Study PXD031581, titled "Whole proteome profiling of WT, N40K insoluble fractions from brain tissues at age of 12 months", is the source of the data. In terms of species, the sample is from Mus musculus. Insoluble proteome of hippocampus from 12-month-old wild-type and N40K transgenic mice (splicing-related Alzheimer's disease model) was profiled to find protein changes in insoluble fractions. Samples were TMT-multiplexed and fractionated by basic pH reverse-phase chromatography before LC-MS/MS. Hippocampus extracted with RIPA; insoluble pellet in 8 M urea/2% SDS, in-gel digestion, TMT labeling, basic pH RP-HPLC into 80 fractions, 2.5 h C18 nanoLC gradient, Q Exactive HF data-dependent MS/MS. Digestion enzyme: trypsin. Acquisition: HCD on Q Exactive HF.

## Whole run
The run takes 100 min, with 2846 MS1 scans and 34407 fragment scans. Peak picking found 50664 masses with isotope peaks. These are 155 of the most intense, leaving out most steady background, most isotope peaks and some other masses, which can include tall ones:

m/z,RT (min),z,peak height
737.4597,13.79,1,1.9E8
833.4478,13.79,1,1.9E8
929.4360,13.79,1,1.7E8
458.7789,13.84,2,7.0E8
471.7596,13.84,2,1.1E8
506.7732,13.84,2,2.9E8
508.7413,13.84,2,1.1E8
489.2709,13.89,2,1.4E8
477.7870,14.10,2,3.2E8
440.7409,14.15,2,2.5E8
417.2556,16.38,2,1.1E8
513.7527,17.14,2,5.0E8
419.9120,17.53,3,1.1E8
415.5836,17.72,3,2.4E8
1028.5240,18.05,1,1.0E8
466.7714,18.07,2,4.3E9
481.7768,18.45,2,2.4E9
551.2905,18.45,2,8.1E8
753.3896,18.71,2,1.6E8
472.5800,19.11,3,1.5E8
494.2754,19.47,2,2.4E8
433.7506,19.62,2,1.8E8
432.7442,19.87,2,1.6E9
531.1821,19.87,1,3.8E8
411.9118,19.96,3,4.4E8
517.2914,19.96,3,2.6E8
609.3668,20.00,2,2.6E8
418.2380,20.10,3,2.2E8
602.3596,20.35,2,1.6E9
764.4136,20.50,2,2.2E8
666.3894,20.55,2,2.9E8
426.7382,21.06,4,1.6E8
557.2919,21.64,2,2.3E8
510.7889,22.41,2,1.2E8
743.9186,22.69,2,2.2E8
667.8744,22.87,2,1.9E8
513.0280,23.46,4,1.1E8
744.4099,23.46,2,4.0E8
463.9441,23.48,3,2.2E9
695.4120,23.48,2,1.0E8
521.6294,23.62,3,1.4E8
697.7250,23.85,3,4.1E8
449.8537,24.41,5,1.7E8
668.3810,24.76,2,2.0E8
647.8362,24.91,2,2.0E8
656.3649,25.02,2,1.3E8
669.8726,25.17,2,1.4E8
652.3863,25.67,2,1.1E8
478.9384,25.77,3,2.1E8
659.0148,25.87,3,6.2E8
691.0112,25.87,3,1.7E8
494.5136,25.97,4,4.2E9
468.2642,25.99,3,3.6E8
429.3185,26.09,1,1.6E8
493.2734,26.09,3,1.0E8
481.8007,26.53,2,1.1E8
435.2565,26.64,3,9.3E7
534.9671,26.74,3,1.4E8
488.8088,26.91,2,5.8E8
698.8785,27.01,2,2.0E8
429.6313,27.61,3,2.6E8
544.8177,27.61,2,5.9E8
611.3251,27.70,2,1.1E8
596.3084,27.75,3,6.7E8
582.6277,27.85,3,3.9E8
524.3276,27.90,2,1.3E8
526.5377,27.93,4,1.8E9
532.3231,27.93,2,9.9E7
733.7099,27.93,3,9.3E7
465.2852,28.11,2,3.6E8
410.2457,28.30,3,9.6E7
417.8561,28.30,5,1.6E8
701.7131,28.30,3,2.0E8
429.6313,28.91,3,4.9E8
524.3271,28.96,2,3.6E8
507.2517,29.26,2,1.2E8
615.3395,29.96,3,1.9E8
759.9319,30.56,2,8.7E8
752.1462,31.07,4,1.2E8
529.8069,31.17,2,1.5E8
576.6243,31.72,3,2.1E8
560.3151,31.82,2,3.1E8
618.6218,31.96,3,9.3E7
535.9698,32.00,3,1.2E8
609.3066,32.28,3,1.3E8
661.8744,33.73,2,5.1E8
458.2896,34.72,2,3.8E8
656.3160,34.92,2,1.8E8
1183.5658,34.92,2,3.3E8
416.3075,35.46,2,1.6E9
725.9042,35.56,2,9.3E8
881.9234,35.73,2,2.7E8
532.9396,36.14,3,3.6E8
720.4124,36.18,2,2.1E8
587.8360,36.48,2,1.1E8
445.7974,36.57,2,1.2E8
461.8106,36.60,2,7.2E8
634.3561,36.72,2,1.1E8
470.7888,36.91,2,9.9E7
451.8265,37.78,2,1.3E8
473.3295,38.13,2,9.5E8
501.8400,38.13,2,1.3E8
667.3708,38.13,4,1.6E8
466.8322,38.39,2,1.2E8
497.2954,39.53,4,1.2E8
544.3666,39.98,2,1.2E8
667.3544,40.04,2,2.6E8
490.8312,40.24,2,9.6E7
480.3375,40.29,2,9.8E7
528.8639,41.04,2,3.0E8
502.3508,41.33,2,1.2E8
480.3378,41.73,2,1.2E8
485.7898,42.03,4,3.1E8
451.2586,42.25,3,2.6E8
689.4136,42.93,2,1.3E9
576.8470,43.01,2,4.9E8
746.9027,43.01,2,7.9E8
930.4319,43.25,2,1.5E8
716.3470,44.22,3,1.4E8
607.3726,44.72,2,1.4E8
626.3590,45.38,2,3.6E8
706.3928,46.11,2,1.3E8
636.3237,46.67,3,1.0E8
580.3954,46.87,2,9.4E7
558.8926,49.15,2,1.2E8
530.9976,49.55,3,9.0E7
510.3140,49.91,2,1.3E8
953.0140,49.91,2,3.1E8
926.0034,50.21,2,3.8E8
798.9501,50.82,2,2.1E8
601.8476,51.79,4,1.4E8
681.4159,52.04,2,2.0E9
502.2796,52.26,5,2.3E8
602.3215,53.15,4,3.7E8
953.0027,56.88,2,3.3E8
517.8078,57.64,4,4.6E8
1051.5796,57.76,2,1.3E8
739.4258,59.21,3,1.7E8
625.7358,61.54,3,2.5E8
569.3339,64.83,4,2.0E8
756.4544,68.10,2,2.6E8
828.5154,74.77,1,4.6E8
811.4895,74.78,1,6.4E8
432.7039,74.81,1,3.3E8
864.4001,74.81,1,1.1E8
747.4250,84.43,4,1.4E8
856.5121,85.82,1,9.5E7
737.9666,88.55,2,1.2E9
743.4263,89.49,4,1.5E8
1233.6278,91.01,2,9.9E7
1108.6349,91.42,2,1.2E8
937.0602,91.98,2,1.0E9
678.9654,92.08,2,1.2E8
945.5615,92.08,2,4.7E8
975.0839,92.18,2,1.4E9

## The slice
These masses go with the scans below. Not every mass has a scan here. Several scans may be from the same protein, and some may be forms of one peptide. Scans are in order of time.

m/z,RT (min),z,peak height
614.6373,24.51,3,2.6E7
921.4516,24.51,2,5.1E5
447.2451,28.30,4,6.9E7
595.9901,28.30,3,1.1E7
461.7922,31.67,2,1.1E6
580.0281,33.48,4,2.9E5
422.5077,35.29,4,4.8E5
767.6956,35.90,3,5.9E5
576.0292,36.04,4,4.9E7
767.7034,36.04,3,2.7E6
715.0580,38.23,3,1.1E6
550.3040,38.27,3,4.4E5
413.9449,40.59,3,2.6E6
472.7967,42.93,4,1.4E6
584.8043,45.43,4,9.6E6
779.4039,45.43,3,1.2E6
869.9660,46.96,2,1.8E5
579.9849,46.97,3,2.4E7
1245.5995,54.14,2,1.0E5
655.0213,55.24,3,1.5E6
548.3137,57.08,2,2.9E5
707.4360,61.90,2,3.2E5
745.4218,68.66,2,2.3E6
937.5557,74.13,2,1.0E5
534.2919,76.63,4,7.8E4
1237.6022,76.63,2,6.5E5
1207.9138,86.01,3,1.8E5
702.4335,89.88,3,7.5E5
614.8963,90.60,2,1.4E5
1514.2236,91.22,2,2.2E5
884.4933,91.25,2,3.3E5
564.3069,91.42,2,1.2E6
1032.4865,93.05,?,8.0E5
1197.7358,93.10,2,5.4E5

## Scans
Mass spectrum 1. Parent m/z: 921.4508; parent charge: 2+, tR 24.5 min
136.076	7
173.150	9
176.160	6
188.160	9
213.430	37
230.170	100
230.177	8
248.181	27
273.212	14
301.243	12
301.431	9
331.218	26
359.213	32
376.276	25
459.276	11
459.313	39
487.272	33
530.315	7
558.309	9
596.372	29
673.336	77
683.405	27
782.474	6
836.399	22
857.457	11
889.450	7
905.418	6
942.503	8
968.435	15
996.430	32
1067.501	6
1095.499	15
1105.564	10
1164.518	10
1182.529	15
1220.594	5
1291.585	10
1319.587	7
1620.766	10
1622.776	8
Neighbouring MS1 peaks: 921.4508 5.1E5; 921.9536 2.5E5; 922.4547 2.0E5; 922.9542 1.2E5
ID: (tmt)-EQADYC(cam)VSHM(ox)K(tmt) (0.99)
Peak annotations:
- 136.08: Imm-Y
- 230.17: cleaved tag
- 331.22: a1
- 359.21: b1
- 376.28: y1
- 459.28: a2
- 459.31: y2-CH4SO
- 487.27: b2
- 530.32: a3
- 558.31: b3
- 596.37: y3-CH4SO
- 673.34: b4
- 683.41: y4-CH4SO
- 782.47: y5-CH4SO
- 836.40: b5
- 889.45: prec-CH4SO^2
- 942.50: y6-CH4SO
- 968.44: a6
- 996.43: b6
- 1067.50: a7
- 1095.50: b7
- 1105.56: y7-CH4SO
- 1164.52: b8-H2O
- 1182.53: b8
- 1220.59: y8-CH4SO
- 1319.59: b9

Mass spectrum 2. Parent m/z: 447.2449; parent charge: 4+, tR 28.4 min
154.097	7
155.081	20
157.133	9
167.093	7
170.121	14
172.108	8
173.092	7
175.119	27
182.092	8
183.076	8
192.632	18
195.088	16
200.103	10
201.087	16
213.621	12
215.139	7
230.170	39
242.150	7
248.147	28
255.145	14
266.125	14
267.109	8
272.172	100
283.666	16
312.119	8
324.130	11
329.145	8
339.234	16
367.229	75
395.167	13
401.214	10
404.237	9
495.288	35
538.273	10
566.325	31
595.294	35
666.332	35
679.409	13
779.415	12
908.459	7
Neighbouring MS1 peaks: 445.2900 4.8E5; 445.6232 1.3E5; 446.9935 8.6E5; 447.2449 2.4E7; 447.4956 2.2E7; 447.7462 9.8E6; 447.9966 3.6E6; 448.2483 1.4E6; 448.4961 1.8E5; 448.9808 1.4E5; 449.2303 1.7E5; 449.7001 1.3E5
ID: (tmt)-HQALQAEIAGHEPR (0.99)
Peak annotations:
- 167.09: internal GH-CO
- 172.11: internal QA-CO
- 173.09: internal AE-CO
- 175.12: y1
- 183.08: internal AE-H2O
- 195.09: internal GH
- 200.10: internal QA
- 201.09: internal AE
- 230.17: cleaved tag
- 242.15: internal LQ
- 248.15: b2^2
- 255.15: y2-NH3
- 266.13: internal AGH
- 267.11: internal HE
- 272.17: y2
- 283.67: b3^2
- 324.13: internal GHE
- 329.15: internal QAE
- 339.23: a1
- 367.23: b1
- 395.17: internal AGHE
- 401.21: y3
- 404.24: b5^2
- 495.29: b2
- 538.27: y4
- 566.33: b3
- 595.29: y5
- 666.33: y6
- 679.41: b4
- 779.42: y7
- 908.46: y8

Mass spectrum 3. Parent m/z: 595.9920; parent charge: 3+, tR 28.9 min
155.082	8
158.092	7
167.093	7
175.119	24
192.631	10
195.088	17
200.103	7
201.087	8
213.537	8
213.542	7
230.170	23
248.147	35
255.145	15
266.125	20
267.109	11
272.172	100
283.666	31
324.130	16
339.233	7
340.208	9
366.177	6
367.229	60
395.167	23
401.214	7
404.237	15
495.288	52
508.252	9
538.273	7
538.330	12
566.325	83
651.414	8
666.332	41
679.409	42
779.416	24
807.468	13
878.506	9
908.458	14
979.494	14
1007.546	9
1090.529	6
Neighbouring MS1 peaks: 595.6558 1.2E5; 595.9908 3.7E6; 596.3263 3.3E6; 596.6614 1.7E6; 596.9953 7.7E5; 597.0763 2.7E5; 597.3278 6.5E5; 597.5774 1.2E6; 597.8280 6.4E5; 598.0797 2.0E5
Same neutral mass as scan 2, at another charge. Recurring here: that scan's b5^2, y1, y2, y3, y4, y6, y7 and y8.
ID: (tmt)-HQALQAEIAGHEPR (0.99)
Peak annotations:
- 158.09: y1-NH3
- 167.09: internal GH-CO
- 175.12: y1
- 195.09: internal GH
- 200.10: internal QA
- 201.09: internal AE
- 230.17: cleaved tag
- 248.15: b2^2
- 255.15: y2-NH3
- 266.13: internal AGH
- 267.11: internal HE
- 272.17: y2
- 283.67: b3^2
- 324.13: internal GHE
- 339.23: a1
- 340.21: b4^2
- 367.23: b1
- 395.17: internal AGHE
- 401.21: y3
- 404.24: b5^2
- 495.29: b2
- 538.27: y4
- 538.33: a3
- 566.33: b3
- 651.41: a4
- 666.33: y6
- 679.41: b4
- 779.42: y7
- 807.47: b5
- 878.51: b6
- 908.46: y8
- 979.49: y9
- 1007.55: b7
- 1090.53: y10-NH3

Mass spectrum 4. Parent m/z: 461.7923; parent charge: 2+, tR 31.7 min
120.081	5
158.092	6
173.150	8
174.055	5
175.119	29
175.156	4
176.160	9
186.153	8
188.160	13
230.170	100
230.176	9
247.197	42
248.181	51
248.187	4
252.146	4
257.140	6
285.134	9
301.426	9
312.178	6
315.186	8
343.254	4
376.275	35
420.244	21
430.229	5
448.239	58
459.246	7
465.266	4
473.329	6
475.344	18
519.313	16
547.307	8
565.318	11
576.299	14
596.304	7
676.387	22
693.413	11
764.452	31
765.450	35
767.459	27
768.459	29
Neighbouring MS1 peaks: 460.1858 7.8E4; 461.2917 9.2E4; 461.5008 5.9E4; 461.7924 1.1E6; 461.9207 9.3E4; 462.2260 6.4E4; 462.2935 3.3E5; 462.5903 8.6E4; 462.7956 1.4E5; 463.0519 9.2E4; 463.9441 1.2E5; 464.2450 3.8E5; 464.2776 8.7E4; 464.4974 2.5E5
ID: unidentified

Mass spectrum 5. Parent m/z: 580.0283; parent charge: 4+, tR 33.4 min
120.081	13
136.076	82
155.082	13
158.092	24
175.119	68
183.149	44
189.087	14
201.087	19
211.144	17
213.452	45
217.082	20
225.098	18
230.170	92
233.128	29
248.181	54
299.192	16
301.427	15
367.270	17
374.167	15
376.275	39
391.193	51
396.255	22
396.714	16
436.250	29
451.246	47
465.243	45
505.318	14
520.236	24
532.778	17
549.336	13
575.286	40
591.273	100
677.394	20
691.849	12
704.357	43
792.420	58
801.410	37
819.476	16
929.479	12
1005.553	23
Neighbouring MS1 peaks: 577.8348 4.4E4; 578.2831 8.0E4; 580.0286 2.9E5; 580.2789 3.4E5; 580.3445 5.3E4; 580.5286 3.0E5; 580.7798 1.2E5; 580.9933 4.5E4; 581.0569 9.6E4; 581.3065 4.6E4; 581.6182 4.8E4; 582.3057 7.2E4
ID: (tmt)-C(cam)HLQDHYGP(ox)YPLAESER (0.30)
Peak annotations:
- 136.08: Imm-Y
- 158.09: y1-NH3
- 175.12: y1
- 230.17: cleaved tag
- 374.17: y3-NH3
- 391.19: y3
- 520.24: y4
- 591.27: y5
- 704.36: y6
- 801.41: y7

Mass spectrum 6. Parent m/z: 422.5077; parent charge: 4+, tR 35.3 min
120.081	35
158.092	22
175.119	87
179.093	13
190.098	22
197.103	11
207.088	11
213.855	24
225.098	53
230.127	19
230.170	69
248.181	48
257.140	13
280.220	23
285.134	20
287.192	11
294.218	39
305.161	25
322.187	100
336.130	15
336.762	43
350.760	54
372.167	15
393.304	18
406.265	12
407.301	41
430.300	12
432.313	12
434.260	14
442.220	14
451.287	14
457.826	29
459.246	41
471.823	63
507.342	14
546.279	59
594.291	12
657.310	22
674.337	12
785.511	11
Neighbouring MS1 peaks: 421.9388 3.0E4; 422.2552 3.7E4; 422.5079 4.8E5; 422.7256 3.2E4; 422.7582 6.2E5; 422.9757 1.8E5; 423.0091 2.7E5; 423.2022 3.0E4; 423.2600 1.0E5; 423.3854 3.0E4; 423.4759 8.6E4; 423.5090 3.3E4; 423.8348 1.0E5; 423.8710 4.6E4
ID: (tmt)-K(tmt)LLEAQSHFR (0.99)
Peak annotations:
- 120.08: Imm-F
- 158.09: y1-NH3
- 175.12: y1
- 197.10: internal SH-CO
- 207.09: internal SH-H2O
- 225.10: internal SH
- 230.13: y3^2
- 230.17: cleaved tag
- 257.14: internal HF-CO
- 285.13: internal HF
- 294.22: b1^2
- 305.16: y2-NH3
- 322.19: y2
- 350.76: b2^2
- 372.17: internal SHF
- 407.30: b3^2
- 442.22: y3-NH3
- 459.25: y3
- 471.82: b4^2
- 507.34: b5^2
- 546.28: y4
- 657.31: y5-NH3
- 674.34: y5

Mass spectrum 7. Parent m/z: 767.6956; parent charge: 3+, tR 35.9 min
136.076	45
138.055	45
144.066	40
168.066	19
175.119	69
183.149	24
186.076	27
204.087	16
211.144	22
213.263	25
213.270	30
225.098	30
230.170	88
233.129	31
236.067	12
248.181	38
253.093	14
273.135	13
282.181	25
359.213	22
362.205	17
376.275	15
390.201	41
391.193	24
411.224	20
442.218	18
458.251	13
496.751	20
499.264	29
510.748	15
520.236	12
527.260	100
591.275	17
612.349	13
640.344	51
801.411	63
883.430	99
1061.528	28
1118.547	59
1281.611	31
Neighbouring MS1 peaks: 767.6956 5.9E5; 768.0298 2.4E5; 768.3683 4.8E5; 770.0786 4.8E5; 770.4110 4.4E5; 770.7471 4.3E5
ID: (tmt)-C(cam)HLQDHYGPYPLAESER (0.90)
Peak annotations:
- 136.08: Imm-Y
- 175.12: y1
- 183.15: internal PL-CO
- 211.14: internal PL
- 225.10: internal DH-CO
- 230.17: cleaved tag
- 253.09: internal DH
- 282.18: internal PLA
- 362.21: a1
- 390.20: b1
- 391.19: y3
- 411.22: internal PLAE
- 442.22: b5^2
- 499.26: a2
- 510.75: b6^2
- 520.24: y4
- 527.26: b2
- 591.28: y5
- 612.35: a3
- 640.34: b3
- 801.41: y7
- 883.43: b5
- 1061.53: y9
- 1118.55: y10
- 1281.61: y11

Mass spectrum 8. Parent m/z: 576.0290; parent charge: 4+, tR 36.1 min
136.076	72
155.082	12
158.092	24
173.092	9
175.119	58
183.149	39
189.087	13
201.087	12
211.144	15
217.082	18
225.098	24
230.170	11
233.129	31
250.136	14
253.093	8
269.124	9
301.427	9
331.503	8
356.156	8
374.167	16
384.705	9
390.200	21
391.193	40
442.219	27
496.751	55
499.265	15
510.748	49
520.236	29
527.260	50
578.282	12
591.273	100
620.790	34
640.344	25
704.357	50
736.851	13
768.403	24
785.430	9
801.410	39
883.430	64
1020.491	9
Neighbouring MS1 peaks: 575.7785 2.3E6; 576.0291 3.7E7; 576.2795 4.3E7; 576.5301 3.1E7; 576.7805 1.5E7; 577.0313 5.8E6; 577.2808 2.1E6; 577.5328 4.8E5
Same neutral mass as scan 7, in a different charge state and at about the same time. Recurring here: that scan's b5, b5^2, b6^2, y1, y3, y4, y5 and y7.
ID: (tmt)-C(cam)HLQDHYGPYPLAESER (0.99)
Peak annotations:
- 136.08: Imm-Y
- 155.08: internal GP
- 158.09: y1-NH3
- 173.09: internal AE-CO
- 175.12: y1
- 183.15: internal PL-CO
- 189.09: internal ES-CO
- 201.09: internal AE
- 211.14: internal PL
- 217.08: internal ES
- 225.10: internal DH-CO
- 230.17: cleaved tag
- 253.09: internal DH
- 374.17: y3-NH3
- 384.71: b4^2
- 390.20: b1
- 391.19: y3
- 442.22: b5^2
- 499.27: a2
- 510.75: b6^2
- 520.24: y4
- 527.26: b2
- 591.27: y5
- 620.79: b8^2
- 640.34: b3
- 704.36: y6
- 768.40: b4
- 801.41: y7
- 883.43: b5
- 1020.49: b6

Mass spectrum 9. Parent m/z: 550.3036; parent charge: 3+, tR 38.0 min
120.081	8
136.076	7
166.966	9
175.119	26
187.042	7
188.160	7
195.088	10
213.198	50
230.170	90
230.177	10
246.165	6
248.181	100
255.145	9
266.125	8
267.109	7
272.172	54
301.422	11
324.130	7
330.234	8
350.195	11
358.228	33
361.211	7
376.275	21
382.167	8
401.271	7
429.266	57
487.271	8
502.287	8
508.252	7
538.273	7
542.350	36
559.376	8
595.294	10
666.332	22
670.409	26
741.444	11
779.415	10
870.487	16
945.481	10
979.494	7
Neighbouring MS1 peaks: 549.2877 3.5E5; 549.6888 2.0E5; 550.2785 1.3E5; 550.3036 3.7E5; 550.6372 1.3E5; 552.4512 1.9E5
Relative to scan 2, this peptide measures about 137.06 Da lighter. Shared peaks include that scan's y1, y2, y4, y5, y6 and y7. Moved by the same mass: scan 2's b2 to 358.23 (b1 here), b3 to 429.27 (b2 here), b4 to 542.35 (b3 here).
ID: (tmt)-QALQAEIAGHEPR (0.99)
Peak annotations:
- 175.12: y1
- 195.09: internal GH
- 230.17: cleaved tag
- 255.15: y2-NH3
- 266.13: internal AGH
- 267.11: internal HE
- 272.17: y2
- 324.13: internal GHE
- 330.23: a1
- 358.23: b1
- 401.27: a2
- 429.27: b2
- 538.27: y4
- 542.35: b3
- 595.29: y5
- 666.33: y6
- 670.41: b4
- 741.44: b5
- 779.42: y7
- 870.49: b6
- 979.49: y9

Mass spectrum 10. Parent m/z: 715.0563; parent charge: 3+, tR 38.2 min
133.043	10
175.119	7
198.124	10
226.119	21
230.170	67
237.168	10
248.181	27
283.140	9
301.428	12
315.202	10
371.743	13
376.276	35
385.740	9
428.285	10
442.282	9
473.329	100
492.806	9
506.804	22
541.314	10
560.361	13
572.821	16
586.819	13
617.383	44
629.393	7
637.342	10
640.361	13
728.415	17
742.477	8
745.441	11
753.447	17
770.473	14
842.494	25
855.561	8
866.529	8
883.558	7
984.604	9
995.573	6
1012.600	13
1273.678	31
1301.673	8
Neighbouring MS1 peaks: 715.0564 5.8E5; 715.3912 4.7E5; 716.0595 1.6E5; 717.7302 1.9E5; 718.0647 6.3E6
ID: (tmt)-DRGVLIEC(cam)EPQGSPK(tmt) (0.99)
Peak annotations:
- 133.04: Imm-C(cam)
- 198.12: internal PQ-CO
- 226.12: internal PQ
- 230.17: cleaved tag
- 237.17: y2^2
- 283.14: internal PQG
- 376.28: y1
- 385.74: b5^2
- 442.28: b6^2
- 473.33: y2
- 506.80: b7^2
- 560.36: y3
- 586.82: b8^2
- 617.38: y4
- 640.36: b4-NH3
- 728.42: y5-NH3
- 742.48: a5
- 745.44: y5
- 753.45: b5-NH3
- 770.47: b5
- 842.49: y6
- 855.56: a6
- 866.53: b6-NH3
- 883.56: b6
- 984.60: a7
- 995.57: b7-NH3
- 1012.60: b7
- 1273.68: a9
- 1301.67: b9

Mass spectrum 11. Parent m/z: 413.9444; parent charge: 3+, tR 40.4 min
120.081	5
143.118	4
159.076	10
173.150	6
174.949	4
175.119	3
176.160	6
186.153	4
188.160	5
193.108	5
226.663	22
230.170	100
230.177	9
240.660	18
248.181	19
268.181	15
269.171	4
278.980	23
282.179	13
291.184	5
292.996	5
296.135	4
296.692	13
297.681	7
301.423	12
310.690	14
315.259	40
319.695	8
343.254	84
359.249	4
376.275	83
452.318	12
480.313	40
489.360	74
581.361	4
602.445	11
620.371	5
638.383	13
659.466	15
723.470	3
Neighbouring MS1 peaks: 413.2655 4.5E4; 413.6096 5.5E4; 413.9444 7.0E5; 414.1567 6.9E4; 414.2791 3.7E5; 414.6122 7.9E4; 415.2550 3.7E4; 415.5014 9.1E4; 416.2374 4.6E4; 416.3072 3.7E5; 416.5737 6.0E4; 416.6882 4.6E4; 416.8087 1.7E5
ID: (tmt)-IHTGLLK(tmt) (0.99)
Peak annotations:
- 159.08: internal TG
- 230.17: cleaved tag
- 240.66: b2^2
- 282.18: b3-H2O^2
- 291.18: b3^2
- 296.14: internal HTG
- 310.69: b4-H2O^2
- 315.26: a1
- 319.70: b4^2
- 343.25: b1
- 359.25: y1-NH3
- 376.28: y1
- 452.32: a2
- 480.31: b2
- 489.36: y2
- 581.36: b3
- 602.45: y3
- 620.37: b4-H2O
- 638.38: b4
- 659.47: y4

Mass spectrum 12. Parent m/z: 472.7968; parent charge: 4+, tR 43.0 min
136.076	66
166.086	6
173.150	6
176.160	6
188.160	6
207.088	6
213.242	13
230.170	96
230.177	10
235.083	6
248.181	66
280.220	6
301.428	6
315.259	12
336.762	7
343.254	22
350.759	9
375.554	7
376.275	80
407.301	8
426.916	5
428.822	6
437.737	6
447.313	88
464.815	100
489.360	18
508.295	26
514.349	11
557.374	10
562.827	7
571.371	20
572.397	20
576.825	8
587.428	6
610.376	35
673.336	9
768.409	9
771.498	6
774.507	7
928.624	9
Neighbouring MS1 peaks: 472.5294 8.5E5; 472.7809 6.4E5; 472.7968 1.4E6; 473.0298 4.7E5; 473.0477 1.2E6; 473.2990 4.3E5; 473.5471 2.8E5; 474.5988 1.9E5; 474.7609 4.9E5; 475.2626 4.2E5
ID: (tmt)-K(tmt)LIDVNHYAK(tmt) (0.99)
Peak annotations:
- 136.08: Imm-Y
- 230.17: cleaved tag
- 350.76: b2^2
- 376.28: y1
- 407.30: b3^2
- 447.31: y2
- 464.82: b4^2
- 514.35: b5^2
- 571.37: b6^2
- 587.43: b1
- 610.38: y3
- 928.62: b4

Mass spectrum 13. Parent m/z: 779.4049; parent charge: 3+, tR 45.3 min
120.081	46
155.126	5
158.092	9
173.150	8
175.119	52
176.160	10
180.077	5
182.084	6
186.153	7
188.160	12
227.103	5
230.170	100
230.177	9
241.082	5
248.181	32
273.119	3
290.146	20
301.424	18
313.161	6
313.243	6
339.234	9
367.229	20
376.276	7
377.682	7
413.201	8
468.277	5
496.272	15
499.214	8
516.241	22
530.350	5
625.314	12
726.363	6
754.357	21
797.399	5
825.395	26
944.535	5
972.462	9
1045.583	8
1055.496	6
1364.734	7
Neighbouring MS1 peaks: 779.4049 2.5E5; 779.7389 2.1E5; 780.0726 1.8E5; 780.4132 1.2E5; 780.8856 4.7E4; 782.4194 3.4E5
ID: (tmt)-HEEEAFTAFTAK(tmt)PEDR (0.99)
Peak annotations:
- 120.08: Imm-F
- 158.09: y1-NH3
- 175.12: y1
- 227.10: internal PE
- 230.17: cleaved tag
- 273.12: y2-NH3
- 290.15: y2
- 313.16: b3^2
- 339.23: a1
- 367.23: b1
- 377.68: b4^2
- 413.20: b5^2
- 468.28: a2
- 496.27: b2
- 499.21: y4-NH3
- 516.24: y4
- 530.35: internal TAK(tmt)
- 625.31: b3
- 726.36: a4
- 754.36: b4
- 797.40: a5
- 825.40: b5
- 944.54: y6
- 972.46: b6
- 1045.58: y7
- 1055.50: b7-H2O
- 1364.73: y10

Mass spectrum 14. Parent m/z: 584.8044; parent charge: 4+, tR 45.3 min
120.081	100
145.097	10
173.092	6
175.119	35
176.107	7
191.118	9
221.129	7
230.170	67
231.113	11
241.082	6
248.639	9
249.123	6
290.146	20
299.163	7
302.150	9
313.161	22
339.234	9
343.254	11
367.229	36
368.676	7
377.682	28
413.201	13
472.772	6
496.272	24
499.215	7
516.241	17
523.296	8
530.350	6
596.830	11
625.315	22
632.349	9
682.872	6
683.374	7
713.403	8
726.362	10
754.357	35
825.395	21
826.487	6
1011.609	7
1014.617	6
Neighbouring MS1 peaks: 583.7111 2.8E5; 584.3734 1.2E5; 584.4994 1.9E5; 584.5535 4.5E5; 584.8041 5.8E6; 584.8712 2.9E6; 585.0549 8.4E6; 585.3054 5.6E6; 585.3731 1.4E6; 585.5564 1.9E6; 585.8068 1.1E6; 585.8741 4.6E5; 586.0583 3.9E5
Same neutral mass as scan 13, at another charge and at about the same time. The peaks in common include scan 13's b3^2, b4, b4^2, b5, b5^2, y1, y2 and y4.
ID: (tmt)-HEEEAFTAFTAK(tmt)PEDR (0.99)
Peak annotations:
- 120.08: Imm-F
- 145.10: internal TA-CO
- 173.09: internal TA
- 175.12: y1
- 221.13: internal FT-CO
- 230.17: cleaved tag
- 231.11: internal FT-H2O
- 248.64: b2^2
- 249.12: internal FT
- 290.15: y2
- 313.16: b3^2
- 339.23: a1
- 367.23: b1
- 368.68: b4-H2O^2
- 377.68: b4^2
- 413.20: b5^2
- 472.77: y6^2
- 496.27: b2
- 499.22: y4-NH3
- 516.24: y4
- 523.30: y7^2
- 530.35: internal TAK(tmt)
- 596.83: y8^2
- 625.32: b3
- 632.35: y9^2
- 682.87: y10^2
- 683.37: y10^2 13C
- 726.36: a4
- 754.36: b4
- 825.40: b5

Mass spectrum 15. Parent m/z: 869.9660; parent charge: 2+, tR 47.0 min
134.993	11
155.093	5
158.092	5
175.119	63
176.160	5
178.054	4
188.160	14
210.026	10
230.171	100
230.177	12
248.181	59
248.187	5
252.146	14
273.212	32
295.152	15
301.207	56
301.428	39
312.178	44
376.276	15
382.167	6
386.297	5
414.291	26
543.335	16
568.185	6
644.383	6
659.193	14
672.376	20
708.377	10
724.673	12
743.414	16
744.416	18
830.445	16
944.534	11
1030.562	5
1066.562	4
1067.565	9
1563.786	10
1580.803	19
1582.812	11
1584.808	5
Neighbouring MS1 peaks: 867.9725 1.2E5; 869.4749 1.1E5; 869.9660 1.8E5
ID: (tmt)-ALEEASLSPLGEHR at M+1 (0.90)
Peak annotations:
- 158.09: y1-NH3
- 175.12: y1
- 230.17: cleaved tag
- 273.21: a1
- 295.15: y2-NH3
- 301.21: b1
- 312.18: y2
- 386.30: a2
- 414.29: b2
- 543.34: b3
- 644.38: a4
- 672.38: b4
- 708.38: y6
- 743.41: b5
- 744.42: b5 13C
- 830.45: b6
- 1030.56: b8
- 1066.56: y10
- 1067.57: y10 13C

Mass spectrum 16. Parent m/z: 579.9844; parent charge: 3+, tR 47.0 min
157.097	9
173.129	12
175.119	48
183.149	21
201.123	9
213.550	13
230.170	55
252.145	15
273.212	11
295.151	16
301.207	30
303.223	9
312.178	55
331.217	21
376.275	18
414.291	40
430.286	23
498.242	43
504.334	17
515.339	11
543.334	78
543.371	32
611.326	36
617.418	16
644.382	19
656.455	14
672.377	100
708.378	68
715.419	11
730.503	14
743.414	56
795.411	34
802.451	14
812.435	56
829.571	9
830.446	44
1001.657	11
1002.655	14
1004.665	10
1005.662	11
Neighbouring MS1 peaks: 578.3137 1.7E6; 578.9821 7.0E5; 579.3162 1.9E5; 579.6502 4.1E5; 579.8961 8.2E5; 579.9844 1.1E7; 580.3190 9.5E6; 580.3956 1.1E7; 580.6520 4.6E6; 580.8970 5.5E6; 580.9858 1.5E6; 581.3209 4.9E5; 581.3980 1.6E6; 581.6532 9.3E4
ID: (tmt)-ALEEASLSPLGEHR (0.99)
Peak annotations:
- 173.13: internal SL-CO
- 175.12: y1
- 201.12: internal SL
- 230.17: cleaved tag
- 273.21: a1
- 295.15: y2-NH3
- 301.21: b1
- 312.18: y2
- 414.29: b2
- 498.24: y4
- 515.34: a3
- 543.33: b3
- 611.33: y5
- 644.38: a4
- 672.38: b4
- 708.38: y6
- 715.42: a5
- 743.41: b5
- 795.41: y7
- 802.45: a6
- 812.44: b6-H2O
- 830.45: b6

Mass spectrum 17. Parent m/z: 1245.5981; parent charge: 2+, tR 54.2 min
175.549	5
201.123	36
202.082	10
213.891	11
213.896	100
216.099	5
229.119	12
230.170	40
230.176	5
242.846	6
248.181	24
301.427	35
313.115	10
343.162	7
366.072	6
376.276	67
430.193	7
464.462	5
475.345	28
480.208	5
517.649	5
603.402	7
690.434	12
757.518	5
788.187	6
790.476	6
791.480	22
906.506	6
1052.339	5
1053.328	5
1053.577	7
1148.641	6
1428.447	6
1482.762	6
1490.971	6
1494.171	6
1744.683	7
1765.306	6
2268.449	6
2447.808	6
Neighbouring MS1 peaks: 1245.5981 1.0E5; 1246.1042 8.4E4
ID: DLNSQADSLM(ox)TSSAFDTSQVK(tmt) (0.99)
Peak annotations:
- 201.12: a2
- 229.12: b2
- 230.17: cleaved tag
- 343.16: b3
- 376.28: y1
- 430.19: b4
- 475.35: y2
- 603.40: y3
- 690.43: y4
- 791.48: y5
- 906.51: y6
- 1053.58: y7
- 1482.76: y12-CH4SO

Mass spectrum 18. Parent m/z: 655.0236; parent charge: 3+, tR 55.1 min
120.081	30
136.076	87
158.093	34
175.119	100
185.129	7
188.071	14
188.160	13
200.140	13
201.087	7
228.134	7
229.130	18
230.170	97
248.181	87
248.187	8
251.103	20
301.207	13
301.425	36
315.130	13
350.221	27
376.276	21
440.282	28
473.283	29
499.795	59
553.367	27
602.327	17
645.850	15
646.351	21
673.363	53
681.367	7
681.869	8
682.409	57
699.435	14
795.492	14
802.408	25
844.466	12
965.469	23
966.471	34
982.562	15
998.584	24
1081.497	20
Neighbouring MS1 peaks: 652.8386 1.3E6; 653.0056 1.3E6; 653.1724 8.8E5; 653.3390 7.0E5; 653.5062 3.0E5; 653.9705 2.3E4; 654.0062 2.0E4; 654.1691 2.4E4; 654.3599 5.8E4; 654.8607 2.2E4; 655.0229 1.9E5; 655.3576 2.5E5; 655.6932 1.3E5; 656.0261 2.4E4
ID: (tmt)-ARLELADYEAENLAR (0.99)
Peak annotations:
- 136.08: Imm-Y
- 158.09: y1-NH3
- 175.12: y1
- 185.13: internal LA
- 200.14: internal NL-CO
- 201.09: internal EA
- 228.13: internal NL
- 229.13: y2-NH3
- 230.17: cleaved tag
- 301.21: b1
- 315.13: internal AEN
- 350.22: b4^2
- 440.28: b2-NH3
- 473.28: y4
- 499.80: b7^2
- 553.37: b3-NH3
- 602.33: y5
- 645.85: b9^2
- 646.35: b9^2 13C
- 673.36: y6
- 681.37: b10^2
- 681.87: b10^2 13C
- 682.41: b4-NH3
- 699.44: b4
- 795.49: b5-NH3
- 802.41: y7
- 965.47: y8
- 998.58: b7

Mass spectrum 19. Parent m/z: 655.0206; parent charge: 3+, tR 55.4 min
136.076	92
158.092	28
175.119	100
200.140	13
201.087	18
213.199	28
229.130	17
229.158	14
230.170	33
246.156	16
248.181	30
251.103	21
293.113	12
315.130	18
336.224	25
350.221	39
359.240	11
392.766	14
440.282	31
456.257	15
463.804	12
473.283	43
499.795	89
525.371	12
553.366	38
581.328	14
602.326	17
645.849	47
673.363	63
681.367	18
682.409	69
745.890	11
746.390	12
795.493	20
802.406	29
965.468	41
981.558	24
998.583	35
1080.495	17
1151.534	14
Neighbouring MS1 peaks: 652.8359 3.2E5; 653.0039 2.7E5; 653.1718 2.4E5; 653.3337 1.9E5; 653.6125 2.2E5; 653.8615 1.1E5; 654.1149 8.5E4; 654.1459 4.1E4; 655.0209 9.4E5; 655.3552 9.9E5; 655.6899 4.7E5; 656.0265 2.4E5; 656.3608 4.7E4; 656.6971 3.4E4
Same precursor as scan 18 and at about the same time. Recurring here: scan 18's b9^2, b10^2, y1, y4, y5, y6, y7 and y8.
ID: (tmt)-ARLELADYEAENLAR (0.99)
Peak annotations:
- 136.08: Imm-Y
- 158.09: y1-NH3
- 175.12: y1
- 201.09: internal EA
- 229.13: y2-NH3
- 229.16: b2^2
- 230.17: cleaved tag
- 246.16: y2
- 293.11: internal YE
- 315.13: internal AEN
- 350.22: b4^2
- 359.24: y3
- 440.28: b2-NH3
- 456.26: y4-NH3
- 473.28: y4
- 499.80: b7^2
- 553.37: b3-NH3
- 581.33: b8^2
- 602.33: y5
- 645.85: b9^2
- 673.36: y6
- 681.37: b10^2
- 682.41: b4-NH3
- 745.89: b11^2
- 746.39: b11^2 13C
- 795.49: b5-NH3
- 802.41: y7
- 965.47: y8
- 981.56: b7-NH3
- 998.58: b7
- 1080.50: y9
- 1151.53: y10

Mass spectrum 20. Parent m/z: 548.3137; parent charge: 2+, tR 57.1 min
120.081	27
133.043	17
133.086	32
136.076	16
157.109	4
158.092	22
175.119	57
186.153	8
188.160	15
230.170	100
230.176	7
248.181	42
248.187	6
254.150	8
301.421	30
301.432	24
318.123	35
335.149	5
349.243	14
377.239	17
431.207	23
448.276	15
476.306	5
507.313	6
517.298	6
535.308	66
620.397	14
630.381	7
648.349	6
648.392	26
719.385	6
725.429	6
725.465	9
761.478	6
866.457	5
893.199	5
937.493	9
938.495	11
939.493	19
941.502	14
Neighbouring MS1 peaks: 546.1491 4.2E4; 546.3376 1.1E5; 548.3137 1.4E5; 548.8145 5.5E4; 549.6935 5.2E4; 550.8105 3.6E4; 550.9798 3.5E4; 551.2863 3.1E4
ID: (tmt)-FASILC(cam)R (0.99)
Peak annotations:
- 120.08: Imm-F
- 133.04: Imm-C(cam)
- 157.11: y1-H2O
- 158.09: y1-NH3
- 175.12: y1
- 230.17: cleaved tag
- 318.12: y2-NH3
- 335.15: y2
- 349.24: a1
- 377.24: b1
- 431.21: y3-NH3
- 448.28: b2
- 507.31: a3
- 517.30: b3-H2O
- 535.31: b3
- 620.40: a4
- 630.38: b4-H2O
- 648.35: y5
- 648.39: b4
- 719.39: y6
- 761.48: b5

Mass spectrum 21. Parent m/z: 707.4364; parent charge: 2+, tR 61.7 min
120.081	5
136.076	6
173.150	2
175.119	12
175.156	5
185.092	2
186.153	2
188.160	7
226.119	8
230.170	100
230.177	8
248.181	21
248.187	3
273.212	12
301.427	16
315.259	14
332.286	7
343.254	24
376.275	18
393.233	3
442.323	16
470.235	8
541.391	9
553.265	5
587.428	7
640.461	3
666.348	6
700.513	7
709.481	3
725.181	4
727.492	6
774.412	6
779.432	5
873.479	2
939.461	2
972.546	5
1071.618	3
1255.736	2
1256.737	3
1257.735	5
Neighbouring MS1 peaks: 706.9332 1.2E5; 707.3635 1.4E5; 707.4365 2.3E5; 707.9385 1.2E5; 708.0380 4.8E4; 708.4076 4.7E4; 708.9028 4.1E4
ID: (tmt)-LVVVSISPQSR (0.99)
Peak annotations:
- 175.12: y1
- 230.17: cleaved tag
- 315.26: a1
- 343.25: b1
- 442.32: b2
- 470.24: y4-NH3
- 541.39: b3
- 640.46: b4
- 709.48: b5-H2O
- 727.49: b5
- 774.41: y7
- 873.48: y8
- 972.55: y9
- 1071.62: y10

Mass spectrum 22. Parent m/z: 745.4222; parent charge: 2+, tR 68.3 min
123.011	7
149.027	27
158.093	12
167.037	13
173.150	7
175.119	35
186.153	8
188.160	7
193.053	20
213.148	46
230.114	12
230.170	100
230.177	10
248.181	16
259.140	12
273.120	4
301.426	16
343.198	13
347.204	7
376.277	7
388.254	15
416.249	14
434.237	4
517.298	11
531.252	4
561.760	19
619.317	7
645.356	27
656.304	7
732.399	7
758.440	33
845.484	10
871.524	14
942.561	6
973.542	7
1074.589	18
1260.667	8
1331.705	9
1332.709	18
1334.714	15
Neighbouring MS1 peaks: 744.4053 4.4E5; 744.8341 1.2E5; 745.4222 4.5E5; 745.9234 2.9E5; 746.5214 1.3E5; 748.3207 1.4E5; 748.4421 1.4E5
ID: (tmt)-WTQLLANSATR (0.99)
Peak annotations:
- 158.09: y1-NH3
- 175.12: y1
- 230.17: cleaved tag
- 259.14: y2-NH3
- 273.12: internal ANS
- 343.20: internal TQL
- 347.20: y3
- 388.25: a1
- 416.25: b1
- 434.24: y4
- 517.30: b2
- 531.25: y5-NH3
- 619.32: y6
- 645.36: b3
- 732.40: y7
- 758.44: b4
- 845.48: y8
- 871.52: b5
- 942.56: b6
- 973.54: y9
- 1074.59: y10

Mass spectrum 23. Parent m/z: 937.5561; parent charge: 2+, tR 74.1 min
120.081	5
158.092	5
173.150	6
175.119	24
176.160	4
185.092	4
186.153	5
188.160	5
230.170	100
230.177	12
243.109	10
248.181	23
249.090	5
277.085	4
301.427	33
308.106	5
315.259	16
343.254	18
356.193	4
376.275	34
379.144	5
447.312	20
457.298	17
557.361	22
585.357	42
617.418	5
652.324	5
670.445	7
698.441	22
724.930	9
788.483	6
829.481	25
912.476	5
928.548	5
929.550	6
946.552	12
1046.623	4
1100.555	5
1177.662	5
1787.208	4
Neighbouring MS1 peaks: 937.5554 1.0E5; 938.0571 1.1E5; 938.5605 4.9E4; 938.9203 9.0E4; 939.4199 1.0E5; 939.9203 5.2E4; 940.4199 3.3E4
ID: (tmt)-LNQIMVGTGNGLAK(tmt) (0.99)
Peak annotations:
- 230.17: cleaved tag
- 243.11: internal NQ
- 315.26: a1
- 343.25: b1
- 356.19: internal NQI
- 376.28: y1
- 447.31: y2
- 457.30: b2
- 557.36: a3
- 585.36: b3
- 617.42: y4
- 670.45: a4
- 698.44: b4
- 788.48: y6
- 829.48: b5
- 928.55: b6
- 929.55: b6 13C
- 946.55: y8

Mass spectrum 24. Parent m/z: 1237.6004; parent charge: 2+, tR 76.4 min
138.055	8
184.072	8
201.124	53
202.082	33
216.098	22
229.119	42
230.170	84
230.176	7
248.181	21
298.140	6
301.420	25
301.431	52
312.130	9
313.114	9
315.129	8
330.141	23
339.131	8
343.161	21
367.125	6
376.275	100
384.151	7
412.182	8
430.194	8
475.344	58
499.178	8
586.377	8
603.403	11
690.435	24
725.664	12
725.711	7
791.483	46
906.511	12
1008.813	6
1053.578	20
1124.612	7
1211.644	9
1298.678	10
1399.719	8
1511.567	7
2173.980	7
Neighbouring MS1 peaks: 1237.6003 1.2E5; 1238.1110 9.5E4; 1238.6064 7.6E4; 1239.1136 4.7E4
Relative to scan 17, this peptide measures about 16.00 Da lighter. Shared peaks include scan 17's b4, y1, y2, y3, y4, y5, y6 and y7.
ID: DLNSQADSLMTSSAFDTSQVK(tmt) (0.99)
Peak annotations:
- 184.07: internal NS-H2O
- 201.12: a2
- 202.08: internal NS
- 216.10: internal SQ
- 229.12: b2
- 230.17: cleaved tag
- 312.13: internal NSQ-H2O
- 315.13: internal QAD
- 330.14: internal NSQ
- 343.16: b3
- 376.28: y1
- 412.18: b4-H2O
- 430.19: b4
- 475.34: y2
- 586.38: y3-NH3
- 603.40: y3
- 690.44: y4
- 791.48: y5
- 906.51: y6
- 1053.58: y7
- 1124.61: y8
- 1211.64: y9
- 1298.68: y10
- 1399.72: y11

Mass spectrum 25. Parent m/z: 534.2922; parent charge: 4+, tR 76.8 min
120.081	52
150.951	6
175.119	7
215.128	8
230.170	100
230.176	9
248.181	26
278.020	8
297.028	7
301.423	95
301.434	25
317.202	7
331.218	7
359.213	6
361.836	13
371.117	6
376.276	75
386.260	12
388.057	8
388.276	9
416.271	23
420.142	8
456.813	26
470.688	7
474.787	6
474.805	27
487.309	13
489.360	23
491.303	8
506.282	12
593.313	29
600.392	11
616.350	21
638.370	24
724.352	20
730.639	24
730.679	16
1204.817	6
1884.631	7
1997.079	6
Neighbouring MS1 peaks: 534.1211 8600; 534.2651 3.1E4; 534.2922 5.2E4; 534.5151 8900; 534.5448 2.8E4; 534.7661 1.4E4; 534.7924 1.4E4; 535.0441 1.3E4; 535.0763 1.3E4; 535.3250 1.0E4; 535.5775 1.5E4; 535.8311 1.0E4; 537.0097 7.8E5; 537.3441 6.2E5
ID: (tmt)-EFSMMFK(tmt)HFDK(tmt) (0.95)
Peak annotations:
- 120.08: Imm-F
- 230.17: cleaved tag
- 331.22: a1
- 359.21: b1
- 376.28: y1
- 491.30: y2
- 506.28: b2
- 593.31: b3
- 638.37: y3
- 724.35: b4

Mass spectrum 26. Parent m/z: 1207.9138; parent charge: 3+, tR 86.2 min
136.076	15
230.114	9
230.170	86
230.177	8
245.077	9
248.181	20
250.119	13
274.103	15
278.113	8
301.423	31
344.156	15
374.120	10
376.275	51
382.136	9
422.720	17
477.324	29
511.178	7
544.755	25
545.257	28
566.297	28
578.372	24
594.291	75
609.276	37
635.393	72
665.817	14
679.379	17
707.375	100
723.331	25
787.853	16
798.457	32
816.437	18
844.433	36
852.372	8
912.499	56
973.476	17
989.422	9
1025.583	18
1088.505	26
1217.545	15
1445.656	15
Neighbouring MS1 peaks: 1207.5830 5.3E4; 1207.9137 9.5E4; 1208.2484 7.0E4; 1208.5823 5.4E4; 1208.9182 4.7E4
ID: (tmt)-C(cam)GFIHEDELDEETGDITQNYINYGTTK(tmt) at M+1 (0.95)
Peak annotations:
- 136.08: Imm-Y
- 230.11: internal TQ
- 230.17: cleaved tag
- 245.08: internal ED
- 250.12: internal NY-CO
- 274.10: internal TGD
- 278.11: internal NY
- 344.16: internal TQN
- 374.12: internal EDE
- 376.28: y1
- 382.14: internal HED
- 422.72: b5^2
- 477.32: y2
- 511.18: internal HEDE
- 544.76: b7^2
- 545.26: b7^2 13C
- 566.30: a3
- 578.37: y3
- 594.29: b3
- 609.28: b8^2
- 635.39: y4
- 665.82: b9^2
- 679.38: a4
- 707.38: b4
- 723.33: b10^2
- 787.85: b11^2
- 798.46: y5
- 816.44: a5
- 844.43: b5
- 852.37: b12^2
- 912.50: y6
- 973.48: b6
- 1025.58: y7
- 1088.51: b7
- 1217.55: b8
- 1445.66: b10

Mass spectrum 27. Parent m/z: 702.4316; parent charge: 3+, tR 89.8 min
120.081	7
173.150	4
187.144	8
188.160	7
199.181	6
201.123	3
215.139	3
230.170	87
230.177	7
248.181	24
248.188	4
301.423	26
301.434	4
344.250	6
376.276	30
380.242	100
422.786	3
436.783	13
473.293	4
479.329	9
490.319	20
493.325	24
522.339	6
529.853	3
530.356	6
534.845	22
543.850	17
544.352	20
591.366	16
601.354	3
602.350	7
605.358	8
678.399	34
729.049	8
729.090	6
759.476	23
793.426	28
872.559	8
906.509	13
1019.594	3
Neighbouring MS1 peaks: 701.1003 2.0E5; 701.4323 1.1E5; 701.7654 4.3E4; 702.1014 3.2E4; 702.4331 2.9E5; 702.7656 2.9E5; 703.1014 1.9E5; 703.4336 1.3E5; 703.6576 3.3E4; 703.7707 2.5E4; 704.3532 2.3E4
ID: (tmt)-K(tmt)GDILTLLN(deam)STNK(tmt) (0.99)
Peak annotations:
- 187.14: internal LT-CO
- 215.14: internal LT
- 230.17: cleaved tag
- 376.28: y1
- 380.24: b3^2
- 436.78: b4^2
- 473.29: y2-NH3
- 490.32: y2
- 493.33: b5^2
- 534.85: b6-H2O^2
- 543.85: b6^2
- 544.35: b6^2 13C
- 591.37: y3
- 678.40: y4
- 759.48: b3
- 793.43: y5
- 872.56: b4
- 906.51: y6
- 1019.59: y7

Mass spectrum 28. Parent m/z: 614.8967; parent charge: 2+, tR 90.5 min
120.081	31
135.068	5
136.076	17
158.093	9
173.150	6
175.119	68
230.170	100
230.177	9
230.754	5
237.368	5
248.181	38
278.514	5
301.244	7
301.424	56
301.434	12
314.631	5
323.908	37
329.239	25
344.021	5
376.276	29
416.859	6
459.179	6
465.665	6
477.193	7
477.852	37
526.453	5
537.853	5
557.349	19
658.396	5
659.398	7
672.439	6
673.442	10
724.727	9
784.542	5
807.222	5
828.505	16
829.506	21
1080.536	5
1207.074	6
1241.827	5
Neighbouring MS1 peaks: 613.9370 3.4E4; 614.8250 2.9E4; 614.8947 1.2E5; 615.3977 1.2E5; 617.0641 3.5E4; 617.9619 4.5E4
ID: (tmt)-VLDTLGLLR (0.98)
Peak annotations:
- 158.09: y1-NH3
- 175.12: y1
- 230.17: cleaved tag
- 301.24: a1
- 329.24: b1
- 557.35: b3
- 658.40: b4
- 672.44: y6
- 828.51: b6

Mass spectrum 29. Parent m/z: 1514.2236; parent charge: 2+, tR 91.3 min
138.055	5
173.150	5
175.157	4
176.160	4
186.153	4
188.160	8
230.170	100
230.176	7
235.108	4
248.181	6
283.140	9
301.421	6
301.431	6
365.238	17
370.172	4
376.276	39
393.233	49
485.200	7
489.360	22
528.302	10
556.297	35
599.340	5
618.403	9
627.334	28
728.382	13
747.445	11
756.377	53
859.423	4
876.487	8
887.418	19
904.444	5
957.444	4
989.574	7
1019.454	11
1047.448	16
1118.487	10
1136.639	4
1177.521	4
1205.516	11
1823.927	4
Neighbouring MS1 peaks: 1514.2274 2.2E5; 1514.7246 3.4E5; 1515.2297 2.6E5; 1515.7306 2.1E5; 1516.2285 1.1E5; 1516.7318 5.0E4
ID: (tmt)-YYAEMC(cam)ASPGQSDTTFLEEELK(tmt) (0.99)
Peak annotations:
- 230.17: cleaved tag
- 235.11: internal YA
- 283.14: internal PGQ
- 365.24: a1
- 370.17: internal SPGQ
- 376.28: y1
- 393.23: b1
- 485.20: internal PGQSD
- 489.36: y2
- 528.30: a2
- 556.30: b2
- 599.34: a3
- 618.40: y3
- 627.33: b3
- 728.38: a4
- 747.45: y4
- 756.38: b4
- 859.42: a5
- 876.49: y5
- 887.42: b5
- 989.57: y6
- 1019.45: a6
- 1047.45: b6
- 1118.49: b7
- 1136.64: y7
- 1177.52: a8
- 1205.52: b8

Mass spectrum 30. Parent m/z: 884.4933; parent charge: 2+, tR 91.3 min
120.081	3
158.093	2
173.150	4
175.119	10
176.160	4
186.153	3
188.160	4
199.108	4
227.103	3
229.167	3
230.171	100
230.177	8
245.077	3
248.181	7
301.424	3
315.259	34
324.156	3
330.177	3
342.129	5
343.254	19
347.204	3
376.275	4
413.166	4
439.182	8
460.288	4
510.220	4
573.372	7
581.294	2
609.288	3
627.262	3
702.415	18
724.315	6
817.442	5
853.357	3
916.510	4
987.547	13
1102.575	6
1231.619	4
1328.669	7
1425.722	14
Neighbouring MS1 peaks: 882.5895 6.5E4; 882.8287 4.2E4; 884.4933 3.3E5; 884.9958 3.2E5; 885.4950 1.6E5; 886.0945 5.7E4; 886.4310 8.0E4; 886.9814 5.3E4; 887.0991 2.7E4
ID: (tmt)-IPPEN(deam)AVDEILTAR (0.99)
Peak annotations:
- 158.09: y1-NH3
- 175.12: y1
- 199.11: internal PE-CO
- 227.10: internal PE
- 230.17: cleaved tag
- 245.08: internal EN(deam)
- 315.26: a1
- 324.16: internal PPE
- 330.18: y3-NH3
- 342.13: internal PEN(deam)
- 343.25: b1
- 347.20: y3
- 413.17: internal PEN(deam)A
- 439.18: internal PPEN(deam)
- 460.29: y4
- 510.22: internal PPEN(deam)A
- 573.37: y5
- 609.29: internal PPEN(deam)AV
- 627.26: internal PEN(deam)AVD
- 702.42: y6
- 817.44: y7
- 916.51: y8
- 987.55: y9
- 1102.58: y10
- 1231.62: y11
- 1328.67: y12
- 1425.72: y13

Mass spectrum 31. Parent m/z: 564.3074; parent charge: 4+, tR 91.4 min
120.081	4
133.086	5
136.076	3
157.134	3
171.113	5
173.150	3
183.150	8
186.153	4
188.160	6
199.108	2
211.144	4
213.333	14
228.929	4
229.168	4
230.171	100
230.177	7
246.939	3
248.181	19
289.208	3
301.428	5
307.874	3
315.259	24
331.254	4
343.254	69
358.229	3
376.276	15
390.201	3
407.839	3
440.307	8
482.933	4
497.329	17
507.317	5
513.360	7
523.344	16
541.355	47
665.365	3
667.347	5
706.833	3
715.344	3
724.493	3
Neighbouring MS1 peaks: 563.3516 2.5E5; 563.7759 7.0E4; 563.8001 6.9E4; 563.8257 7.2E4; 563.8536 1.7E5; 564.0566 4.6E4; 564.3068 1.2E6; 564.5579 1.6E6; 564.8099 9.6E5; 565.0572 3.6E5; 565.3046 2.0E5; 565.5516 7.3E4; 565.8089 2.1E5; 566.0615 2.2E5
ID: unassigned

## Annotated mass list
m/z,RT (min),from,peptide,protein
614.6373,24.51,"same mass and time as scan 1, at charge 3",(tmt)-EQADYC(cam)VSHM(ox)K(tmt),Sptan1
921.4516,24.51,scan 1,(tmt)-EQADYC(cam)VSHM(ox)K(tmt),Sptan1
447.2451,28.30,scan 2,(tmt)-HQALQAEIAGHEPR,Sptan1
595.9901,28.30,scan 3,(tmt)-HQALQAEIAGHEPR,Sptan1
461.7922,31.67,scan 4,no label,-
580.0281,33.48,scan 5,(tmt)-C(cam)HLQDHYGP(ox)YPLAESER (only a guess),"Cnksr2, if the peptide is right"
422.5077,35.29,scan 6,(tmt)-K(tmt)LLEAQSHFR,Sptan1
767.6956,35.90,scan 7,(tmt)-C(cam)HLQDHYGPYPLAESER,Cnksr2
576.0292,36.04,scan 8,(tmt)-C(cam)HLQDHYGPYPLAESER,Cnksr2
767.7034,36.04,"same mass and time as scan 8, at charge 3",(tmt)-C(cam)HLQDHYGPYPLAESER,Cnksr2
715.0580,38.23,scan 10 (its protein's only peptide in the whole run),(tmt)-DRGVLIEC(cam)EPQGSPK(tmt),Cntn5 (rests on one peptide)
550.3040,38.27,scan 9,(tmt)-QALQAEIAGHEPR,Sptan1
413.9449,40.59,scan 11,(tmt)-IHTGLLK(tmt),Pdxdc1
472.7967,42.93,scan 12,(tmt)-K(tmt)LIDVNHYAK(tmt),Sptan1
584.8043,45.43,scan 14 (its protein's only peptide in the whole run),(tmt)-HEEEAFTAFTAK(tmt)PEDR,Mrps34 (rests on one peptide)
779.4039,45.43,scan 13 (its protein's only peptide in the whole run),(tmt)-HEEEAFTAFTAK(tmt)PEDR,Mrps34 (rests on one peptide)
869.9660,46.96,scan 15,(tmt)-ALEEASLSPLGEHR at M+1,Cnksr2
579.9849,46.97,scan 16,(tmt)-ALEEASLSPLGEHR,Cnksr2
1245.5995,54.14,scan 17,DLNSQADSLM(ox)TSSAFDTSQVK(tmt),Sptan1
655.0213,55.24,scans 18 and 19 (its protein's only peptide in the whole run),(tmt)-ARLELADYEAENLAR,Rgs6 (rests on one peptide)
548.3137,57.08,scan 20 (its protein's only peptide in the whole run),(tmt)-FASILC(cam)R,Gba2 (rests on one peptide)
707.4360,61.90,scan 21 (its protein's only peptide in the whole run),(tmt)-LVVVSISPQSR,Ciao3 (rests on one peptide)
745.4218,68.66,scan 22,(tmt)-WTQLLANSATR,Sptan1
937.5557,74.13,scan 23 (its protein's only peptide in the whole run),(tmt)-LNQIMVGTGNGLAK(tmt),Wdr70 (rests on one peptide)
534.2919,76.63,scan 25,(tmt)-EFSMMFK(tmt)HFDK(tmt),Sptan1
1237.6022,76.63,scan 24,DLNSQADSLMTSSAFDTSQVK(tmt),Sptan1
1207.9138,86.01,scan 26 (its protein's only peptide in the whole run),(tmt)-C(cam)GFIHEDELDEETGDITQNYINYGTTK(tmt) at M+1,Slc17a6 (rests on one peptide)
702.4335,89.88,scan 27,(tmt)-K(tmt)GDILTLLN(deam)STNK(tmt),Sptan1
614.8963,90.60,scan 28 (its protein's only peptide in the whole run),(tmt)-VLDTLGLLR,Slc4a1ap (rests on one peptide)
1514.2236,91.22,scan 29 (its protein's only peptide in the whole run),(tmt)-YYAEMC(cam)ASPGQSDTTFLEEELK(tmt),Pgm2l1 (rests on one peptide)
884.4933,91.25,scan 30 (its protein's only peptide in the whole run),(tmt)-IPPEN(deam)AVDEILTAR,Pag1 (rests on one peptide)
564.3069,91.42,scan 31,no label,-
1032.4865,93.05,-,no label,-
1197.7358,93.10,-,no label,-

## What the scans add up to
- Scans 1, 2, 3, 6, 9, 12, 17, 22, 24, 25 and 27: 9 peptides of Spectrin alpha chain, non-erythrocytic 1 (Sptan1, P16546). These scans cover residues 637-646, 826-839, 990-1002, 1716-1736, 2065-2075, 2078-2087, 2327-2337 and 2436-2446 of its 2472 residues.
- Scans 7, 8, 15 and 16: 2 peptides of Connector enhancer of kinase suppressor of ras 2 (Cnksr2, Q80YA9). These scans cover residues 815-831 and 913-926 of its 1032 residues. Scan 5 may belong here too.